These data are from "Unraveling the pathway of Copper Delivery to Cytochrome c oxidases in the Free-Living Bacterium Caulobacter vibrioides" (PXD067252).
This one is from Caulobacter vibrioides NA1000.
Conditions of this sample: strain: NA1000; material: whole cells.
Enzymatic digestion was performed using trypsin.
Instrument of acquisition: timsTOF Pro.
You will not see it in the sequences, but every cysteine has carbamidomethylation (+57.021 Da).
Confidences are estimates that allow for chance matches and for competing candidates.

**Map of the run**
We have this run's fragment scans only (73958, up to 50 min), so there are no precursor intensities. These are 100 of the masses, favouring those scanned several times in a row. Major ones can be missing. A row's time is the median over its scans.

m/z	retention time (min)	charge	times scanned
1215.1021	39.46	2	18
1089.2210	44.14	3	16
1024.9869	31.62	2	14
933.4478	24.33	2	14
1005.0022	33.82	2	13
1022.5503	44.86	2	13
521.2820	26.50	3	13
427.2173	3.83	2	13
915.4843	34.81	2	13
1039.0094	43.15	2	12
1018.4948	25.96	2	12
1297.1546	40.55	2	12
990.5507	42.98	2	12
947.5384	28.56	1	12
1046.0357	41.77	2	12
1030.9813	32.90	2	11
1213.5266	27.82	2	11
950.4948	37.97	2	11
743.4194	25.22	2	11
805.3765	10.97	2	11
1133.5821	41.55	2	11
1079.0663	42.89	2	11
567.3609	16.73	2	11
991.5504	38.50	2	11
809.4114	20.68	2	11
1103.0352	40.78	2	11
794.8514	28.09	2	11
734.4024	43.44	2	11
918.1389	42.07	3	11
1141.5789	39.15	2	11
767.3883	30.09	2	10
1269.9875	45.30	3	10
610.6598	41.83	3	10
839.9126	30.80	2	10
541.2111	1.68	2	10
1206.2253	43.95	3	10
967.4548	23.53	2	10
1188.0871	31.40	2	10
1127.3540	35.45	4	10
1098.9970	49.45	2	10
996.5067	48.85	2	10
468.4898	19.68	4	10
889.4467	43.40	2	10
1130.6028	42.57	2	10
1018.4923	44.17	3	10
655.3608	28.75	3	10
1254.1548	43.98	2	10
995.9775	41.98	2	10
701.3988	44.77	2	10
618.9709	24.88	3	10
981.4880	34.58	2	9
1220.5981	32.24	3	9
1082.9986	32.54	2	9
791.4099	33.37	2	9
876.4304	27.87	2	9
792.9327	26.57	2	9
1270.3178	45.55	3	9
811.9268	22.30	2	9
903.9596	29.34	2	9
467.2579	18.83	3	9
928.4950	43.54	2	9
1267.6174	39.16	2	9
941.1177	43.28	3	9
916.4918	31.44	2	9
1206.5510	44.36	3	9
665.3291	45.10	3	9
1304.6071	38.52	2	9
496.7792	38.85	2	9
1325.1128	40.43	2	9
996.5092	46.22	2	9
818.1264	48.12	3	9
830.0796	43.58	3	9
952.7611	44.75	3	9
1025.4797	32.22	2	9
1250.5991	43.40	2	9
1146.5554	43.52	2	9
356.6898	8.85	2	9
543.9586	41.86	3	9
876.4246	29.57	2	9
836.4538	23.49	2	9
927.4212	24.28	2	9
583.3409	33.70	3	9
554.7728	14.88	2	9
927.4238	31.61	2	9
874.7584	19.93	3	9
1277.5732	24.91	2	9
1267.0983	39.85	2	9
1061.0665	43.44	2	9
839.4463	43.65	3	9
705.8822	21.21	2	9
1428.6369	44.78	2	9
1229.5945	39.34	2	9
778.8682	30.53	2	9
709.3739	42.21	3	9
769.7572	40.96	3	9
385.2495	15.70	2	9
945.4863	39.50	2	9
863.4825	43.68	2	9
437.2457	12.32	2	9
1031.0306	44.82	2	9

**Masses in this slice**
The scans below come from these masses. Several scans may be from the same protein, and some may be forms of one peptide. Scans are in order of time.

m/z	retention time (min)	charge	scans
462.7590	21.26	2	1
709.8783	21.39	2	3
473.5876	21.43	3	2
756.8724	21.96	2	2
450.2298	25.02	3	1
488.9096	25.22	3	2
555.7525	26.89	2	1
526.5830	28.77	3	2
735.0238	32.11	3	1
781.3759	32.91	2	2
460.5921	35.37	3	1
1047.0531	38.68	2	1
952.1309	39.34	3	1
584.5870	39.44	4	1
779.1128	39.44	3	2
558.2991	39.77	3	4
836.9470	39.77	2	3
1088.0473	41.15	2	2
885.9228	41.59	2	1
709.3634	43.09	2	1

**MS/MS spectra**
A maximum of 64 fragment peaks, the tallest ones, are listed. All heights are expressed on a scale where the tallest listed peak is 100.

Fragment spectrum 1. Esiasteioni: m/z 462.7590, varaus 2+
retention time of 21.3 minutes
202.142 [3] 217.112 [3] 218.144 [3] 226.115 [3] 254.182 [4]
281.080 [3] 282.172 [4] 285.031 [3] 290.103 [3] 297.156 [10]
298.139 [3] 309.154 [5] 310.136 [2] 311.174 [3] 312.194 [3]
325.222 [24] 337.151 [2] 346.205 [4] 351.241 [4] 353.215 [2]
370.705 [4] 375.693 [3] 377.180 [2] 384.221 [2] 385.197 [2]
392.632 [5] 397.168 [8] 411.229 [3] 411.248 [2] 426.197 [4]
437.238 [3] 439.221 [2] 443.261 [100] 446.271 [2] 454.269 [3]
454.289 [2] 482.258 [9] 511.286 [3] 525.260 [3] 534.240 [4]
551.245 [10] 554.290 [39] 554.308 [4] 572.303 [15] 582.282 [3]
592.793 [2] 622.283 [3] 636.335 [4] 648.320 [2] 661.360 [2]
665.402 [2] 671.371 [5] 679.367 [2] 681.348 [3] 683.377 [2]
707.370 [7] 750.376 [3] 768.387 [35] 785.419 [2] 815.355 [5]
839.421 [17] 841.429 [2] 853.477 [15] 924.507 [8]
Candidate: ALS[Dehydrated]VEPGAAK
Est. probability: 90%
Peaks accounted for: 346.21 is y4 | 443.26 is y5 | 572.30 is y6 | 671.37 is y7 | 370.71 is y8++ | 853.48 is y9 | 353.22 is b4 | 482.26 is b5 | 636.34 is b7 | 707.37 is b8 | 554.29 is y6-H2O | 325.22 is a4 | 454.27 is a5 | 924.51 is p | 297.16 is internal PGAA | 298.14 is internal S[Dehydrated]VE

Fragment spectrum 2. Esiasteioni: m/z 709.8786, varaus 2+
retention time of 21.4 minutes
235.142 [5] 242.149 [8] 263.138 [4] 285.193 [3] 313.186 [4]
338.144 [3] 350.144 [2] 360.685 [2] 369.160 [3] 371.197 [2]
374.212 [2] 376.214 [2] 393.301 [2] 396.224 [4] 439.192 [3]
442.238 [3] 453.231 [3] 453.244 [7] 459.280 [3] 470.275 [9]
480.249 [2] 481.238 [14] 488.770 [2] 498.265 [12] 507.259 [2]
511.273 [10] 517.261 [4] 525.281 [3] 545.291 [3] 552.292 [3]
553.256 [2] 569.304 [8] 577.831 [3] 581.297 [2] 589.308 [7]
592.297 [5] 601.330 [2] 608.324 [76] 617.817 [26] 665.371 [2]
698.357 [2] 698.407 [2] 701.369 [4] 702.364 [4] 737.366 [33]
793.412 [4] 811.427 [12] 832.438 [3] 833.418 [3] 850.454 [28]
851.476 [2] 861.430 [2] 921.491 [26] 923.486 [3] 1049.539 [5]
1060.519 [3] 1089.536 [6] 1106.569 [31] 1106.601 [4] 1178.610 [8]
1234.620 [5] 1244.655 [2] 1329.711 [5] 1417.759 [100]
Candidate: AIGAGQALEPHAQR
Est. probability: 99%
Peaks accounted for: 374.21 is y3 | 511.27 is y4 | 608.32 is y5 | 737.37 is y6 | 850.45 is y7 | 921.49 is y8 | 1049.54 is y9 | 525.28 is y9++ | 1106.57 is y10 | 589.31 is y11++ | 1234.62 is y12 | 617.82 is y12++ | 242.15 is b3 | 313.19 is b4 | 498.27 is b6 | 569.30 is b7 | 811.43 is b9 | 1244.66 is b13 | 832.44 is y7-H2O | 833.42 is y7-NH3 | 1089.54 is y10-NH3 | 1329.71 is y13-H2O | 480.25 is b6-H2O | 481.24 is b6-NH3 | 665.37 is b8-NH3 | 793.41 is b9-H2O | 285.19 is a4 | 701.37 is p-NH3++

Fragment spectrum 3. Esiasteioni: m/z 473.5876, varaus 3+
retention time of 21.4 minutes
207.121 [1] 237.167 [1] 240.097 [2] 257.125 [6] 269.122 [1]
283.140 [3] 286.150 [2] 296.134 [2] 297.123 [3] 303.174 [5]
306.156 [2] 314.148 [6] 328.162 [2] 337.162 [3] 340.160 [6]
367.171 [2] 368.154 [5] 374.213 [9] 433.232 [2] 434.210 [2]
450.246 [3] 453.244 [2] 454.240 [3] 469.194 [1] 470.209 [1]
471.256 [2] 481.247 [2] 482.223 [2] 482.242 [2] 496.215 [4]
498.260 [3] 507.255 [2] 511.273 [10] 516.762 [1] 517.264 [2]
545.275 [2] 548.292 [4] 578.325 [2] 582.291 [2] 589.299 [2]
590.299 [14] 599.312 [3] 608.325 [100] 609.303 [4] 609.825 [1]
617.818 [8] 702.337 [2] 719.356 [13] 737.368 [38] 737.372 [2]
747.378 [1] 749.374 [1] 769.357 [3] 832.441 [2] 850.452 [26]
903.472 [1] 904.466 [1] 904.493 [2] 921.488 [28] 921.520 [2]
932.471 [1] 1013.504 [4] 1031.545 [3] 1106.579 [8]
The same neutral mass as scan 2, in a different charge state and at about the same time. Recurring here: scan 2's y4, y5, y6, y7, y8, y10, y11++ and y12++.
Candidate: AIGAGQALEPHAQR
Est. probability: 99%
Peaks accounted for: 303.17 is y2 | 374.21 is y3 | 511.27 is y4 | 608.33 is y5 | 737.37 is y6 | 850.45 is y7 | 921.49 is y8 | 1106.58 is y10 | 589.30 is y11++ | 617.82 is y12++ | 498.26 is b6 | 286.15 is y2-NH3 | 719.36 is y6-H2O | 832.44 is y7-H2O | 903.47 is y8-H2O | 904.47 is y8-NH3 | 1031.55 is y9-H2O | 516.76 is y9-NH3++ | 545.28 is y10-NH3++ | 609.30 is y12-NH3++ | 481.25 is b6-NH3 | 257.13 is internal AGQ | 306.16 is internal PHA | 328.16 is internal AGQA | 337.16 is internal HAQ | 517.26 is y9-NH3++ M+1

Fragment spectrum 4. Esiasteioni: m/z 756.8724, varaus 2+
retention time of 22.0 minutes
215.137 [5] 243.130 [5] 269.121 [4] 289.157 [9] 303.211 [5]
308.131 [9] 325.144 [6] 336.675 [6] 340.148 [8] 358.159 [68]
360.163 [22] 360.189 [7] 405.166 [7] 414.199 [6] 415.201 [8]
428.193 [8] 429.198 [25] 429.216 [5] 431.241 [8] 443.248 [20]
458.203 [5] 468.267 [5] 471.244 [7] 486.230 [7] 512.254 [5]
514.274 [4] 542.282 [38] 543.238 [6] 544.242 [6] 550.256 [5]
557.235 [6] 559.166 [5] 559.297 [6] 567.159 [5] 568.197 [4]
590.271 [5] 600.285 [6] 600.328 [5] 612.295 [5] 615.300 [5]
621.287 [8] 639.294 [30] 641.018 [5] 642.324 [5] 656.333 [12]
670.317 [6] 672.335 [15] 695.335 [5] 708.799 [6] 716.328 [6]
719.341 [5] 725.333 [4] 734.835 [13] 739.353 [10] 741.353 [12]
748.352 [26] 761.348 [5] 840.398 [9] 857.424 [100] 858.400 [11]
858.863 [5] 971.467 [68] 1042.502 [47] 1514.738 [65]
Candidate: LEDIANPNSQAANR
Est. probability: 99%
Peaks accounted for: 289.16 is y2 | 431.24 is y4 | 559.30 is y5 | 857.42 is y8 | 429.22 is y8++ | 971.47 is y9 | 486.23 is y9++ | 1042.50 is y10 | 243.13 is b2 | 358.16 is b3 | 471.24 is b4 | 542.28 is b5 | 656.33 is b6 | 840.40 is y8-NH3 | 340.15 is b3-H2O | 639.29 is b6-NH3 | 215.14 is a2 | 443.25 is a4 | 748.35 is p-NH3++ | 414.20 is internal DIAN | 429.20 is internal EDIA

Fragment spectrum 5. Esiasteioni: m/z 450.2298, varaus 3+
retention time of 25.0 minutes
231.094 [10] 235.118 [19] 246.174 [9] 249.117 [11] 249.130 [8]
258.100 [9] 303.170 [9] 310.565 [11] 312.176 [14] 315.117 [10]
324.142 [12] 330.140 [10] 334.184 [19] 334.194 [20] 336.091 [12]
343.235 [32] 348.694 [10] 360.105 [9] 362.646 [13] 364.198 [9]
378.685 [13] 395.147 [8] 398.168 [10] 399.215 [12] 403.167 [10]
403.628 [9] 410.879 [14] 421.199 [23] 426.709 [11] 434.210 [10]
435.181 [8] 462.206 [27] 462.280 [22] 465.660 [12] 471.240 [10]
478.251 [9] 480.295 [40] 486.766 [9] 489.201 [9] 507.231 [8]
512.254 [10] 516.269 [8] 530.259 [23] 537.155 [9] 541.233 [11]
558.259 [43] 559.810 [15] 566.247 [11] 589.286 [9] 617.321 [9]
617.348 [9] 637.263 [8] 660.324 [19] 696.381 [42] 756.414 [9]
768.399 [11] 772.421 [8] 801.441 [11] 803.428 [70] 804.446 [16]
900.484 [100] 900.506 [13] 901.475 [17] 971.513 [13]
Candidate: TEFAPWHHPVK
Est. probability: 99%
Peaks accounted for: 343.24 is y3 | 480.30 is y4 | 617.35 is y5 | 803.43 is y6 | 900.48 is y7 | 971.51 is y8 | 231.09 is b2 | 462.28 is y4-H2O | 334.18 is internal HPV | 421.20 is internal PWH

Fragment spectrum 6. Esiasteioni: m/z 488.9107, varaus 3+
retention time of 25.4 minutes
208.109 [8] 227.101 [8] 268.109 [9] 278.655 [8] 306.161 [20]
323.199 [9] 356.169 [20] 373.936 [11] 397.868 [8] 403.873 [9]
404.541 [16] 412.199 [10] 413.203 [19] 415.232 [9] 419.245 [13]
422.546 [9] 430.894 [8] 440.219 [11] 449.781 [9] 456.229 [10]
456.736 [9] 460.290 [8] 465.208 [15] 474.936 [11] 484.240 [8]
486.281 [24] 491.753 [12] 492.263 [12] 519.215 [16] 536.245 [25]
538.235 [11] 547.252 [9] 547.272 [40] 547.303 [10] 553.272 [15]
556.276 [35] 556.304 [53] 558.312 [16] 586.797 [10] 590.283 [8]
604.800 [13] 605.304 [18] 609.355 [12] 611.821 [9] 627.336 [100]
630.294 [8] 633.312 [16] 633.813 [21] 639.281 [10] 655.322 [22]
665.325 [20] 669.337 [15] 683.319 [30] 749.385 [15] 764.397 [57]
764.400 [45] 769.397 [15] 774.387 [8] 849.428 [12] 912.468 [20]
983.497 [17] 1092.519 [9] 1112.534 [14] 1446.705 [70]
Candidate: QAGPEAFHAHLMR
Est. probability: 99%
Peaks accounted for: 306.16 is y2 | 419.25 is y3 | 556.30 is y4 | 278.66 is y4++ | 627.34 is y5 | 764.40 is y6 | 456.23 is y7++ | 491.75 is y8++ | 556.28 is y9++ | 604.80 is y10++ | 633.31 is y11++ | 422.55 is y11+++ | 547.27 is y9-H2O++ | 465.21 is b5-H2O | 536.25 is b6-H2O | 683.32 is b7-H2O | 356.17 is internal AFH | 605.30 is y10++ M+1 | 633.81 is y11++ M+1

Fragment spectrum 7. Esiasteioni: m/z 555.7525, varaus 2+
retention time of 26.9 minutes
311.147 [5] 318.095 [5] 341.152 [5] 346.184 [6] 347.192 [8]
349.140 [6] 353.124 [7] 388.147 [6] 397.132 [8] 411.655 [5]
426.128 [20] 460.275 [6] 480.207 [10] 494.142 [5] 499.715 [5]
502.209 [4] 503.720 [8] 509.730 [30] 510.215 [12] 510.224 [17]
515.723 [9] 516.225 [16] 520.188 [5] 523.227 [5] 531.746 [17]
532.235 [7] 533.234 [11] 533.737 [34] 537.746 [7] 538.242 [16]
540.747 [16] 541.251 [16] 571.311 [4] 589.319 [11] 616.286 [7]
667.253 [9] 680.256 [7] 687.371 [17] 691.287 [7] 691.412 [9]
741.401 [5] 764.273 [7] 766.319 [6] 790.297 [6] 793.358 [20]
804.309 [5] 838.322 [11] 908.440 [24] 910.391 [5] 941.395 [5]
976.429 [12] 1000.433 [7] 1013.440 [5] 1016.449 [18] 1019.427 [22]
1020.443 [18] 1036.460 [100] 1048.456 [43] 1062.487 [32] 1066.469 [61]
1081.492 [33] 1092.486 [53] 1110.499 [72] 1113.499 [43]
Candidate: SDDGFEIAEK
Est. probability: 90%
Peaks accounted for: 347.19 is y3 | 460.28 is y4 | 589.32 is y5 | 908.44 is y8 | 318.10 is b3 | 571.31 is y5-H2O | 503.72 is y9-NH3++ | 1110.50 is p

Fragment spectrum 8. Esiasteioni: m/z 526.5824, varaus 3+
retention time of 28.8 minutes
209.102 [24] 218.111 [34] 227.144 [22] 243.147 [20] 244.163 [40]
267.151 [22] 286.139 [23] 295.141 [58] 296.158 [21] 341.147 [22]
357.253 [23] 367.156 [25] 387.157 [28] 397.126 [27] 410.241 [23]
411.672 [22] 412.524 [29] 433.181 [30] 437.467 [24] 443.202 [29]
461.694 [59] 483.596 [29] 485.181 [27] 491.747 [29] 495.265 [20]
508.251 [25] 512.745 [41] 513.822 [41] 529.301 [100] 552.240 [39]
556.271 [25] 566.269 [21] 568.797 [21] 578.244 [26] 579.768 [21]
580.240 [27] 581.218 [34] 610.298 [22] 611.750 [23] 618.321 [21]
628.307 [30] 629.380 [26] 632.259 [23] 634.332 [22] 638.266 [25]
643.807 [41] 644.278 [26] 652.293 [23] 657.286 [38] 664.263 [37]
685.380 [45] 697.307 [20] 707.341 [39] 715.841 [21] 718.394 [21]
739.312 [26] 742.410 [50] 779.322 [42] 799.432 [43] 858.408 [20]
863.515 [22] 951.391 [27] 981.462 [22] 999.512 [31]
Candidate: FFM[Oxidation]HEAGGGVGDLPK
Est. probability: 99%
Peaks accounted for: 244.16 is y2 | 357.25 is y3 | 529.30 is y5 | 685.38 is y7 | 742.41 is y8 | 799.43 is y9 | 999.51 is y11 | 568.80 is y12++ | 715.84 is y14++ | 295.14 is b2 | 779.32 is b6 | 491.75 is y11-NH3++ | 267.15 is a2 | 286.14 is internal GDL | 485.18 is internal M[Oxidation]HEA

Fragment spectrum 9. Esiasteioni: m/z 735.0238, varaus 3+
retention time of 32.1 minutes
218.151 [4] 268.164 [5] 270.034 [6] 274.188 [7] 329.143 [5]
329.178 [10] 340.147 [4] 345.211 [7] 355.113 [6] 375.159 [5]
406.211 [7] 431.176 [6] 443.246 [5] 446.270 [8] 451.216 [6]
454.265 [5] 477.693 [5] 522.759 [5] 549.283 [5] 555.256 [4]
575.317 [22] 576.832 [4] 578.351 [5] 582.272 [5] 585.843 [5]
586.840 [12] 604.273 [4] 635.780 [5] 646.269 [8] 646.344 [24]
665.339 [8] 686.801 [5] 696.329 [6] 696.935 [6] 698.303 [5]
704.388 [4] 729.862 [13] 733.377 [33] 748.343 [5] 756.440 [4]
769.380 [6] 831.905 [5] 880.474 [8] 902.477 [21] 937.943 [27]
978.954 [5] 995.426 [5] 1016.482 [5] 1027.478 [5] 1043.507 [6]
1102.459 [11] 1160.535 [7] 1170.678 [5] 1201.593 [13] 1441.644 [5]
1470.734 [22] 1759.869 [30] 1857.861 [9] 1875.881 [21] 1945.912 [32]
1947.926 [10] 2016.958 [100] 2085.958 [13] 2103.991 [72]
Candidate: VSAADTEAEKGTYFSAESALR
Est. probability: 99%
Peaks accounted for: 446.27 is y4 | 575.32 is y5 | 646.34 is y6 | 733.38 is y7 | 1043.51 is y9 | 1201.59 is y11 | 665.34 is y12++ | 729.86 is y13++ | 1759.87 is y16 | 937.94 is y17++ | 1945.91 is y18 | 2016.96 is y19 | 2103.99 is y20 | 329.18 is b4 | 1160.54 is b12 | 1857.86 is y17-NH3 | 2085.96 is y20-H2O | 431.18 is internal TEAE

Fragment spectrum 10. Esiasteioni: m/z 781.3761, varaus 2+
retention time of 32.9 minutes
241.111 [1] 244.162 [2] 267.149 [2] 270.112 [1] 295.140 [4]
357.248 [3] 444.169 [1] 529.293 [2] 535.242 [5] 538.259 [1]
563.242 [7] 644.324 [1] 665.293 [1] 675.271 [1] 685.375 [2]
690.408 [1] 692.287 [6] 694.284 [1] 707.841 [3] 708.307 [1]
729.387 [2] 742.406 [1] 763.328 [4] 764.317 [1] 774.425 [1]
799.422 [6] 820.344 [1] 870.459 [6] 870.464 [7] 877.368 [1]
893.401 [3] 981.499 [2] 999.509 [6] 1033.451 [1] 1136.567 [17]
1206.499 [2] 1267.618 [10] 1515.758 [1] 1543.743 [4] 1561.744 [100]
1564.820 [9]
Compared with scan 8, the neutral mass is about 15.99 Da lighter. Shared peaks include that scan's b2, y2, y3, y5, y7, y8, y9 and y11. Shifted by that mass, divided by the ion's charge: scan 8's b6 to 763.33, y14++ to 707.84.
Candidate: FFMHEAGGGVGDLPK
Est. probability: 99%
Peaks accounted for: 244.16 is y2 | 357.25 is y3 | 529.29 is y5 | 685.38 is y7 | 742.41 is y8 | 799.42 is y9 | 870.46 is y10 | 999.51 is y11 | 1136.57 is y12 | 1267.62 is y13 | 707.84 is y14++ | 295.14 is b2 | 563.24 is b4 | 692.29 is b5 | 763.33 is b6 | 820.34 is b7 | 877.37 is b8 | 1033.45 is b10 | 981.50 is y11-H2O | 267.15 is a2 | 535.24 is a4 | 1561.74 is p

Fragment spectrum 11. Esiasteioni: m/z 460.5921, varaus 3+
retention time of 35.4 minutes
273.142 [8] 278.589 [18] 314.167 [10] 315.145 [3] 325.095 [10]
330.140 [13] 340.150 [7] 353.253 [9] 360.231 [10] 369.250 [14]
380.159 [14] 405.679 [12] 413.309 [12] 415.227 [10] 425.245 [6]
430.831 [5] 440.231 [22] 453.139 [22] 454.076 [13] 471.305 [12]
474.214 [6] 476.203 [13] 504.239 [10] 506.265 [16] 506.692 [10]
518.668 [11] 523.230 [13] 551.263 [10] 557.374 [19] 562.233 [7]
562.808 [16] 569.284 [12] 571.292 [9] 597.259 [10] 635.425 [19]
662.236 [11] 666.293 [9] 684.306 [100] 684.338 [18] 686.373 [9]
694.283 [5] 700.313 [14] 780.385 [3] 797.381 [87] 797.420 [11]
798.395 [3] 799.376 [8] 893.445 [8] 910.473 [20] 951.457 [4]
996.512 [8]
Candidate: ALALTIIDEQHR
Est. probability: 99%
Peaks accounted for: 440.23 is y3 | 569.28 is y4 | 684.31 is y5 | 797.38 is y6 | 910.47 is y7 | 506.27 is y8++ | 562.81 is y9++ | 369.25 is b4 | 551.26 is y4-H2O | 666.29 is y5-H2O | 893.45 is y7-NH3

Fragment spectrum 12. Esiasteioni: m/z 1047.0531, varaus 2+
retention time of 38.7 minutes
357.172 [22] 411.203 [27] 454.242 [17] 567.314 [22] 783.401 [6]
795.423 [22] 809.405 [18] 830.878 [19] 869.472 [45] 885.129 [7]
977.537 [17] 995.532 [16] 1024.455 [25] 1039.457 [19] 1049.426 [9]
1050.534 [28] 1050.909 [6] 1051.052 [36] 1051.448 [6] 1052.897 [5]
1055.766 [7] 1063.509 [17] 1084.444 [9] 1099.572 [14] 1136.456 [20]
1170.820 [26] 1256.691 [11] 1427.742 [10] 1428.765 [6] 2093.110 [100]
Candidate: AGDIPLVETVYPATHGLPSR
Est. probability: 90%
Peaks accounted for: 357.17 is b4 | 567.31 is b6 | 795.42 is b8 | 995.53 is b10 | 1427.74 is b14 | 977.54 is b10-H2O | 2093.11 is p

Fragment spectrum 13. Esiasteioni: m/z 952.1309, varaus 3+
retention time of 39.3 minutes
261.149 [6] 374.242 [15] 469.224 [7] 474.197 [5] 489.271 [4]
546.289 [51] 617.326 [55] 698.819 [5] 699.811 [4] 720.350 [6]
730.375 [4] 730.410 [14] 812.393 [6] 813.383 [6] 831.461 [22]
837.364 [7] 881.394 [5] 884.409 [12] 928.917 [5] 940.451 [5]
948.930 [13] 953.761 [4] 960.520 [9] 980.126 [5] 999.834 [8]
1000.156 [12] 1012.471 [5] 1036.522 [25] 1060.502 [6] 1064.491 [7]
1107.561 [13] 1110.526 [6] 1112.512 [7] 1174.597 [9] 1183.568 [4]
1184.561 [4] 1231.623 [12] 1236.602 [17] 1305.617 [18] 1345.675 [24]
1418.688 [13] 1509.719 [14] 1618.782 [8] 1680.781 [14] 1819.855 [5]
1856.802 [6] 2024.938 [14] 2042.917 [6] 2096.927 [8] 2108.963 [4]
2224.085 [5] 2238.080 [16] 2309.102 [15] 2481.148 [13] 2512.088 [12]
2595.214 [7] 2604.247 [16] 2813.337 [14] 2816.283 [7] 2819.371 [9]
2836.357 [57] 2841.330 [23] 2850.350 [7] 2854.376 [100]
Candidate: LHPNEFGAAVAECINGSQQTLAGDLNK
Est. probability: 99%
Peaks accounted for: 374.24 is y3 | 489.27 is y4 | 546.29 is y5 | 617.33 is y6 | 730.41 is y7 | 831.46 is y8 | 1174.60 is y11 | 1231.62 is y12 | 1345.68 is y13 | 1618.78 is y15 | 2604.25 is y25 | 469.22 is b9++ | 1036.52 is b10 | 1107.56 is b11 | 1236.60 is b12 | 698.82 is b13++ | 1509.72 is b14 | 812.39 is b15++ | 1680.78 is b16 | 884.41 is b17++ | 1012.47 is b19++ | 2238.08 is b21 | 2309.10 is b22 | 1183.57 is b23++ | 2481.15 is b24 | 720.35 is b6-H2O | 1110.53 is b21-H2O++ | 2854.38 is p

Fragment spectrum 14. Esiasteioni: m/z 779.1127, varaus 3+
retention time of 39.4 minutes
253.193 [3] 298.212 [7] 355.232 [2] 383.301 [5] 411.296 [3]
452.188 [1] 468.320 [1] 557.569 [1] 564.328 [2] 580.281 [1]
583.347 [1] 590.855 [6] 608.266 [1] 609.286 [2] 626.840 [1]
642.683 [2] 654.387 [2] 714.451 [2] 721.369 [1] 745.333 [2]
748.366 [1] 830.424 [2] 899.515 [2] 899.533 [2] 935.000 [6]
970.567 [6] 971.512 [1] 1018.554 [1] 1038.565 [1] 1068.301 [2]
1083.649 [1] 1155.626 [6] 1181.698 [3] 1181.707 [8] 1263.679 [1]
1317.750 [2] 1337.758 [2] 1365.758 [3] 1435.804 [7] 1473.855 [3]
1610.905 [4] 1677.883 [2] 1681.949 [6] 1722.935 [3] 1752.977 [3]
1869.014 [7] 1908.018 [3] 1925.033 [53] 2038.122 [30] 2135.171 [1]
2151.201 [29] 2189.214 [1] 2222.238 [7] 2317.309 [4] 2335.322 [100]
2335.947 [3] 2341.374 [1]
Candidate: LALIGDAAHGVHPIAGQGLNLGLK
Est. probability: 99%
Peaks accounted for: 714.45 is y7 | 899.53 is y9 | 970.57 is y10 | 1083.65 is y11 | 590.86 is y12++ | 1317.75 is y13 | 1473.86 is y15 | 1610.91 is y16 | 1681.95 is y17 | 1752.98 is y18 | 1925.03 is y20 | 2038.12 is y21 | 2151.20 is y22 | 2222.24 is y23 | 298.21 is b3 | 411.30 is b4 | 468.32 is b5 | 583.35 is b6 | 654.39 is b7 | 1018.55 is b11 | 1155.63 is b12 | 626.84 is b13++ | 1365.76 is b14 | 1038.57 is b22++ | 2189.21 is b23 | 1908.02 is y20-NH3 | 383.30 is a4 | 2335.32 is p | 355.23 is internal ALIG

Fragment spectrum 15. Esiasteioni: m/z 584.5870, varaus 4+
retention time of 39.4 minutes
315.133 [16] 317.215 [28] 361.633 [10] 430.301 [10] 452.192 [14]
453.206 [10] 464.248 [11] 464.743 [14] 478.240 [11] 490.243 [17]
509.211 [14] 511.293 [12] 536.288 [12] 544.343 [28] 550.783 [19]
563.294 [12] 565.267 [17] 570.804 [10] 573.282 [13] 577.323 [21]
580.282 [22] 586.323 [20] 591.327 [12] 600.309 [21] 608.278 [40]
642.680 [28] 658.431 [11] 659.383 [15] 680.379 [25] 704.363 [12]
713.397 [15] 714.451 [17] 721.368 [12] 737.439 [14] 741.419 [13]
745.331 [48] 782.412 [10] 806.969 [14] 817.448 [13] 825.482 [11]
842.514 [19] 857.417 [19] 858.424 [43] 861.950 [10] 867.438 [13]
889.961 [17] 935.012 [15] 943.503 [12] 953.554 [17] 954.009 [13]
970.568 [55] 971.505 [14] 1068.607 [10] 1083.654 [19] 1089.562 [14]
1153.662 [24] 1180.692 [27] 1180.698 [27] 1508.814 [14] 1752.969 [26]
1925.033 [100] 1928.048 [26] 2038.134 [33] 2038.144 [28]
Same neutral mass as scan 14, at another charge and at about the same time. Shared peaks include scan 14's y7, y10, y11, y18, y20 and y21.
Candidate: LALIGDAAHGVHPIAGQGLNLGLK
Est. probability: 99%
Peaks accounted for: 317.22 is y3 | 430.30 is y4 | 544.34 is y5 | 714.45 is y7 | 842.51 is y8 | 970.57 is y10 | 1083.65 is y11 | 1180.70 is y12 | 659.38 is y13++ | 737.44 is y15++ | 1752.97 is y18 | 1925.03 is y20 | 2038.13 is y21 | 741.42 is y23+++ | 825.48 is y8-NH3 | 953.55 is y10-NH3 | 954.01 is y20-H2O++

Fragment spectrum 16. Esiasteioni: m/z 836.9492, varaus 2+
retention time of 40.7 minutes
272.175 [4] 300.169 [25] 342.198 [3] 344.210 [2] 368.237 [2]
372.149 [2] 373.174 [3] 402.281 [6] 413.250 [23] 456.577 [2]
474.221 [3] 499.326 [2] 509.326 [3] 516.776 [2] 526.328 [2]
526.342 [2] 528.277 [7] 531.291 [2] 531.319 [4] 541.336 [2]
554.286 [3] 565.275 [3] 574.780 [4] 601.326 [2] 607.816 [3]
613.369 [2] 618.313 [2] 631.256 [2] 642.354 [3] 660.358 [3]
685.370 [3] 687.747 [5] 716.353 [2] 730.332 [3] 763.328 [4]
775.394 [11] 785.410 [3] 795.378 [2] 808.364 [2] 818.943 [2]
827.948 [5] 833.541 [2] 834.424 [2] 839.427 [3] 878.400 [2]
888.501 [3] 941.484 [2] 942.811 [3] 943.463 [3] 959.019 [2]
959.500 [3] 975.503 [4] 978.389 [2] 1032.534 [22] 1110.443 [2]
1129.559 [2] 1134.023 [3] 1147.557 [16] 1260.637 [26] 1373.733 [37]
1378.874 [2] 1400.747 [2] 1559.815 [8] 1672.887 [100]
Candidate: LWLLDGSLDEEKVR
Est. probability: 99%
Peaks accounted for: 402.28 is y3 | 531.32 is y4 | 660.36 is y5 | 775.39 is y6 | 975.50 is y8 | 1032.53 is y9 | 516.78 is y9++ | 1147.56 is y10 | 1260.64 is y11 | 1373.73 is y12 | 1559.82 is y13 | 300.17 is b2 | 413.25 is b3 | 526.34 is b4 | 785.41 is b7 | 642.35 is y5-H2O | 1129.56 is y10-H2O | 565.28 is y10-H2O++ | 272.18 is a2 | 827.95 is p-H2O++ | 1672.89 is p | 373.17 is internal LDGS | 528.28 is internal WLLD

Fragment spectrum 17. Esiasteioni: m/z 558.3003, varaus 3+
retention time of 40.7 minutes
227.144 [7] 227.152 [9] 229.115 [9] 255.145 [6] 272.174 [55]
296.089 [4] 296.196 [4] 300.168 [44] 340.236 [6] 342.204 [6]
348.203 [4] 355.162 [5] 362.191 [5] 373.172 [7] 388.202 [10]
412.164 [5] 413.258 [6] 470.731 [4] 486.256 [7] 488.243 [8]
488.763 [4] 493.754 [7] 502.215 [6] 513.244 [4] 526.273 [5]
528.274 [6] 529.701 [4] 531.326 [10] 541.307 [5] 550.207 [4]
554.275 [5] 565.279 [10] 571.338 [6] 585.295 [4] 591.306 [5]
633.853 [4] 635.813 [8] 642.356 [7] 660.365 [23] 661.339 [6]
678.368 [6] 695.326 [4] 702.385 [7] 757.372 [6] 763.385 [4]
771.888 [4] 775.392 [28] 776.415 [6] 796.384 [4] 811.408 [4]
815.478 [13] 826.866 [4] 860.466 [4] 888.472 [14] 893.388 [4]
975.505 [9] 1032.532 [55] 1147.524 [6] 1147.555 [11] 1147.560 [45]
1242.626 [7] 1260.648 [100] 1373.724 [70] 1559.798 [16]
The same neutral mass as scan 16, at another charge and at about the same time. Recurring here: scan 16's y5, y6, y8, y9, y10, y11, y12 and y13.
Candidate: LWLLDGSLDEEKVR
Est. probability: 99%
Peaks accounted for: 531.33 is y4 | 660.37 is y5 | 775.39 is y6 | 388.20 is y6++ | 888.47 is y7 | 975.51 is y8 | 1032.53 is y9 | 1147.56 is y10 | 1260.65 is y11 | 1373.72 is y12 | 1559.80 is y13 | 300.17 is b2 | 413.26 is b3 | 642.36 is y5-H2O | 757.37 is y6-H2O | 565.28 is y10-H2O++ | 1242.63 is y11-H2O | 678.37 is y12-H2O++ | 771.89 is y13-NH3++ | 272.17 is a2 | 342.20 is internal LLD | 373.17 is internal LDGS | 486.26 is internal EEKV | 502.22 is internal DEEK

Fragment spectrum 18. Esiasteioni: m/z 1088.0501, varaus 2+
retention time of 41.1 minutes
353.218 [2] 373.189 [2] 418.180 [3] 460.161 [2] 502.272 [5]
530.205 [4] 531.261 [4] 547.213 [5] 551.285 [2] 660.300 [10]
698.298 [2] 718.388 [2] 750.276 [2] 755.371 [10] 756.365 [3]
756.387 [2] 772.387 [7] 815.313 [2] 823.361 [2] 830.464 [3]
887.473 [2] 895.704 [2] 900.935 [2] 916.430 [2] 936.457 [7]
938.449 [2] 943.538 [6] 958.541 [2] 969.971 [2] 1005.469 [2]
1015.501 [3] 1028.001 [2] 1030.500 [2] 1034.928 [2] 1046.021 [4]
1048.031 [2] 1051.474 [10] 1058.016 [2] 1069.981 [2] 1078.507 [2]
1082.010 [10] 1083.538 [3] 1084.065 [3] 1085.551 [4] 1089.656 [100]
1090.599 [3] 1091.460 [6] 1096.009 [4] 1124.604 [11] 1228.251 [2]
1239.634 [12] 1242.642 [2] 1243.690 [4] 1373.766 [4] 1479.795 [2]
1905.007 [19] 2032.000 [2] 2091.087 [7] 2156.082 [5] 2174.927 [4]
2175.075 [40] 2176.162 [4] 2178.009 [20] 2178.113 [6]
Candidate: ESACVLLYDPPLSEVAQQR
Est. probability: 90%
Peaks accounted for: 502.27 is y4 | 1124.60 is y10 | 1239.63 is y11 | 547.21 is b5 | 660.30 is b6 | 936.46 is b8 | 1051.47 is b9 | 755.37 is b7-H2O | 2175.08 is p

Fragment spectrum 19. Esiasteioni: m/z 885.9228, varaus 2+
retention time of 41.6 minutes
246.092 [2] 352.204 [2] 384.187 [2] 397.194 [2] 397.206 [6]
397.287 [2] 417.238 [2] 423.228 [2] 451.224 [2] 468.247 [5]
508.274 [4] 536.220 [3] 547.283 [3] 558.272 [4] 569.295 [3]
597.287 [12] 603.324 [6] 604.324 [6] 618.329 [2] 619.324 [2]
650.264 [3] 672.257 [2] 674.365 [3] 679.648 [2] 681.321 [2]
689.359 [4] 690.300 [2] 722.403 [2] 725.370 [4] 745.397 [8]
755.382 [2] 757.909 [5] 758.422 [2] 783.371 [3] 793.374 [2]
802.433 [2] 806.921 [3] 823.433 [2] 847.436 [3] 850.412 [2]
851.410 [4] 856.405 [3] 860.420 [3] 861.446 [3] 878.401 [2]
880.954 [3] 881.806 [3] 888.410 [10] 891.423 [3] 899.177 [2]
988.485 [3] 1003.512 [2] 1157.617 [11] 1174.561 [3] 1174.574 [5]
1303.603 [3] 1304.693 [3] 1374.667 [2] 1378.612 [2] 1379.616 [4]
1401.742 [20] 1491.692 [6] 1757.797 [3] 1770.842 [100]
Candidate: APDLAEWQDAAWIER
Est. probability: 99%
Peaks accounted for: 417.24 is y3 | 603.32 is y4 | 674.37 is y5 | 745.40 is y6 | 860.42 is y7 | 988.49 is y8 | 1174.56 is y9 | 1303.60 is y10 | 1374.67 is y11 | 850.41 is y14++ | 397.21 is b4 | 468.25 is b5 | 597.29 is b6 | 783.37 is b7 | 793.37 is y13-NH3++ | 569.30 is a6 | 1770.84 is p

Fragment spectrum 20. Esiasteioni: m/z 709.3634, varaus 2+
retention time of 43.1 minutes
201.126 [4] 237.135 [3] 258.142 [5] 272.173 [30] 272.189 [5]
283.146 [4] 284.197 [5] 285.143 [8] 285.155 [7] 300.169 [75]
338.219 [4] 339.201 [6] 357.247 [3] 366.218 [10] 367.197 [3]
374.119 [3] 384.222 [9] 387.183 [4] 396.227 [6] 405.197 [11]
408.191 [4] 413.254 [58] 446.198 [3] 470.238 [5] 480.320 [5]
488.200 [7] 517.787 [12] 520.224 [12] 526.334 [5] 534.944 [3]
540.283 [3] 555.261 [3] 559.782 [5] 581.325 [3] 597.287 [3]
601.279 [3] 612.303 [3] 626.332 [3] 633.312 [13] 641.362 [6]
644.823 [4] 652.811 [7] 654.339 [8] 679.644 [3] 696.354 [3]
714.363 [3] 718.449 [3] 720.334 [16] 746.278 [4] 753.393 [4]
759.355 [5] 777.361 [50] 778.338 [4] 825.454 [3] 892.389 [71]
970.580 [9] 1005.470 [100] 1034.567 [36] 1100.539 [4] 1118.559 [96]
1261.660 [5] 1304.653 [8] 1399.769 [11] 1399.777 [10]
Against scan 17, the neutral mass is about 255.17 Da lighter. The peaks in common include scan 17's b2 and b3. Moved by the same mass: that scan's y5 to 405.20 (y3 here), y6 to 520.22 (y4 here), y7 to 633.31 (y5 here), y8 to 720.33 (y6 here), y9 to 777.36 (y7 here).
Candidate: LWLLDGSLDEEK
Est. probability: 99%
Peaks accounted for: 405.20 is y3 | 520.22 is y4 | 633.31 is y5 | 720.33 is y6 | 777.36 is y7 | 892.39 is y8 | 1005.47 is y9 | 1118.56 is y10 | 559.78 is y10++ | 1304.65 is y11 | 652.81 is y11++ | 300.17 is b2 | 413.25 is b3 | 526.33 is b4 | 641.36 is b5 | 258.14 is y2-H2O | 387.18 is y3-H2O | 759.36 is y7-H2O | 1100.54 is y10-H2O | 272.17 is a2 | 374.12 is internal DEE

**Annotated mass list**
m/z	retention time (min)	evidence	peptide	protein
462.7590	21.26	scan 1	ALS[Dehydrated]VEPGAAK	2-polyprenyl-6-methoxyphenol hydroxylase (A0A0H3C4H9)
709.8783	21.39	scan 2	AIGAGQALEPHAQR	2-polyprenyl-6-methoxyphenol hydroxylase (A0A0H3C4H9)
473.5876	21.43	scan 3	AIGAGQALEPHAQR	2-polyprenyl-6-methoxyphenol hydroxylase (A0A0H3C4H9)
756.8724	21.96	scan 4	LEDIANPNSQAANR	Uncharacterized protein (A0A0H3C8L3)
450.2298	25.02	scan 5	TEFAPWHHPVK	Uncharacterized protein (A0A0H3C8L3)
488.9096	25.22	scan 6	QAGPEAFHAHLMR	2-polyprenyl-6-methoxyphenol hydroxylase (A0A0H3C4H9)
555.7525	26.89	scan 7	SDDGFEIAEK	recG
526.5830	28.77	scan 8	FFM[Oxidation]HEAGGGVGDLPK	2-polyprenyl-6-methoxyphenol hydroxylase (A0A0H3C4H9)
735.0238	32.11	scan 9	VSAADTEAEKGTYFSAESALR	Uncharacterized protein (A0A0H3C8L3)
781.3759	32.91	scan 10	FFMHEAGGGVGDLPK	2-polyprenyl-6-methoxyphenol hydroxylase (A0A0H3C4H9)
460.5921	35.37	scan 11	ALALTIIDEQHR	recG
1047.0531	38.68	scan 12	AGDIPLVETVYPATHGLPSR	recG
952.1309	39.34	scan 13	LHPNEFGAAVAECINGSQQTLAGDLNK	Uncharacterized protein (A0A0H3C8L3)
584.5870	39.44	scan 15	LALIGDAAHGVHPIAGQGLNLGLK	2-polyprenyl-6-methoxyphenol hydroxylase (A0A0H3C4H9)
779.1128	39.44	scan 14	LALIGDAAHGVHPIAGQGLNLGLK	2-polyprenyl-6-methoxyphenol hydroxylase (A0A0H3C4H9)
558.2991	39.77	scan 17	LWLLDGSLDEEKVR	Uncharacterized protein (A0A0H3C8L3)
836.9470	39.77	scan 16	LWLLDGSLDEEKVR	Uncharacterized protein (A0A0H3C8L3)
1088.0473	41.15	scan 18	ESACVLLYDPPLSEVAQQR	recG
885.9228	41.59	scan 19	APDLAEWQDAAWIER	recG
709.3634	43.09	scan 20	LWLLDGSLDEEK	Uncharacterized protein (A0A0H3C8L3)

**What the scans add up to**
- Scans 1, 2, 3, 6, 8, 10, 14 and 15: 5 peptides of 2-polyprenyl-6-methoxyphenol hydroxylase (CCNA_00106, A0A0H3C4H9). These scans cover residues 69-82, 154-163, 255-267, 300-323 and 400-414 of its 421 residues.
- Scans 4, 5, 9, 13, 16, 17 and 20: 6 peptides of Uncharacterized protein (CCNA_01084, A0A0H3C8L3). These scans cover residues 38-48, 116-136, 152-165, 242-268 and 363-376 of its 411 residues.
- Scans 7, 11, 12, 18 and 19: 5 peptides of ATP-dependent DNA helicase recG (recG, A0A0H3C9J8). These scans cover residues 145-164, 177-191, 388-399, 587-605 and 612-621 of its 698 residues.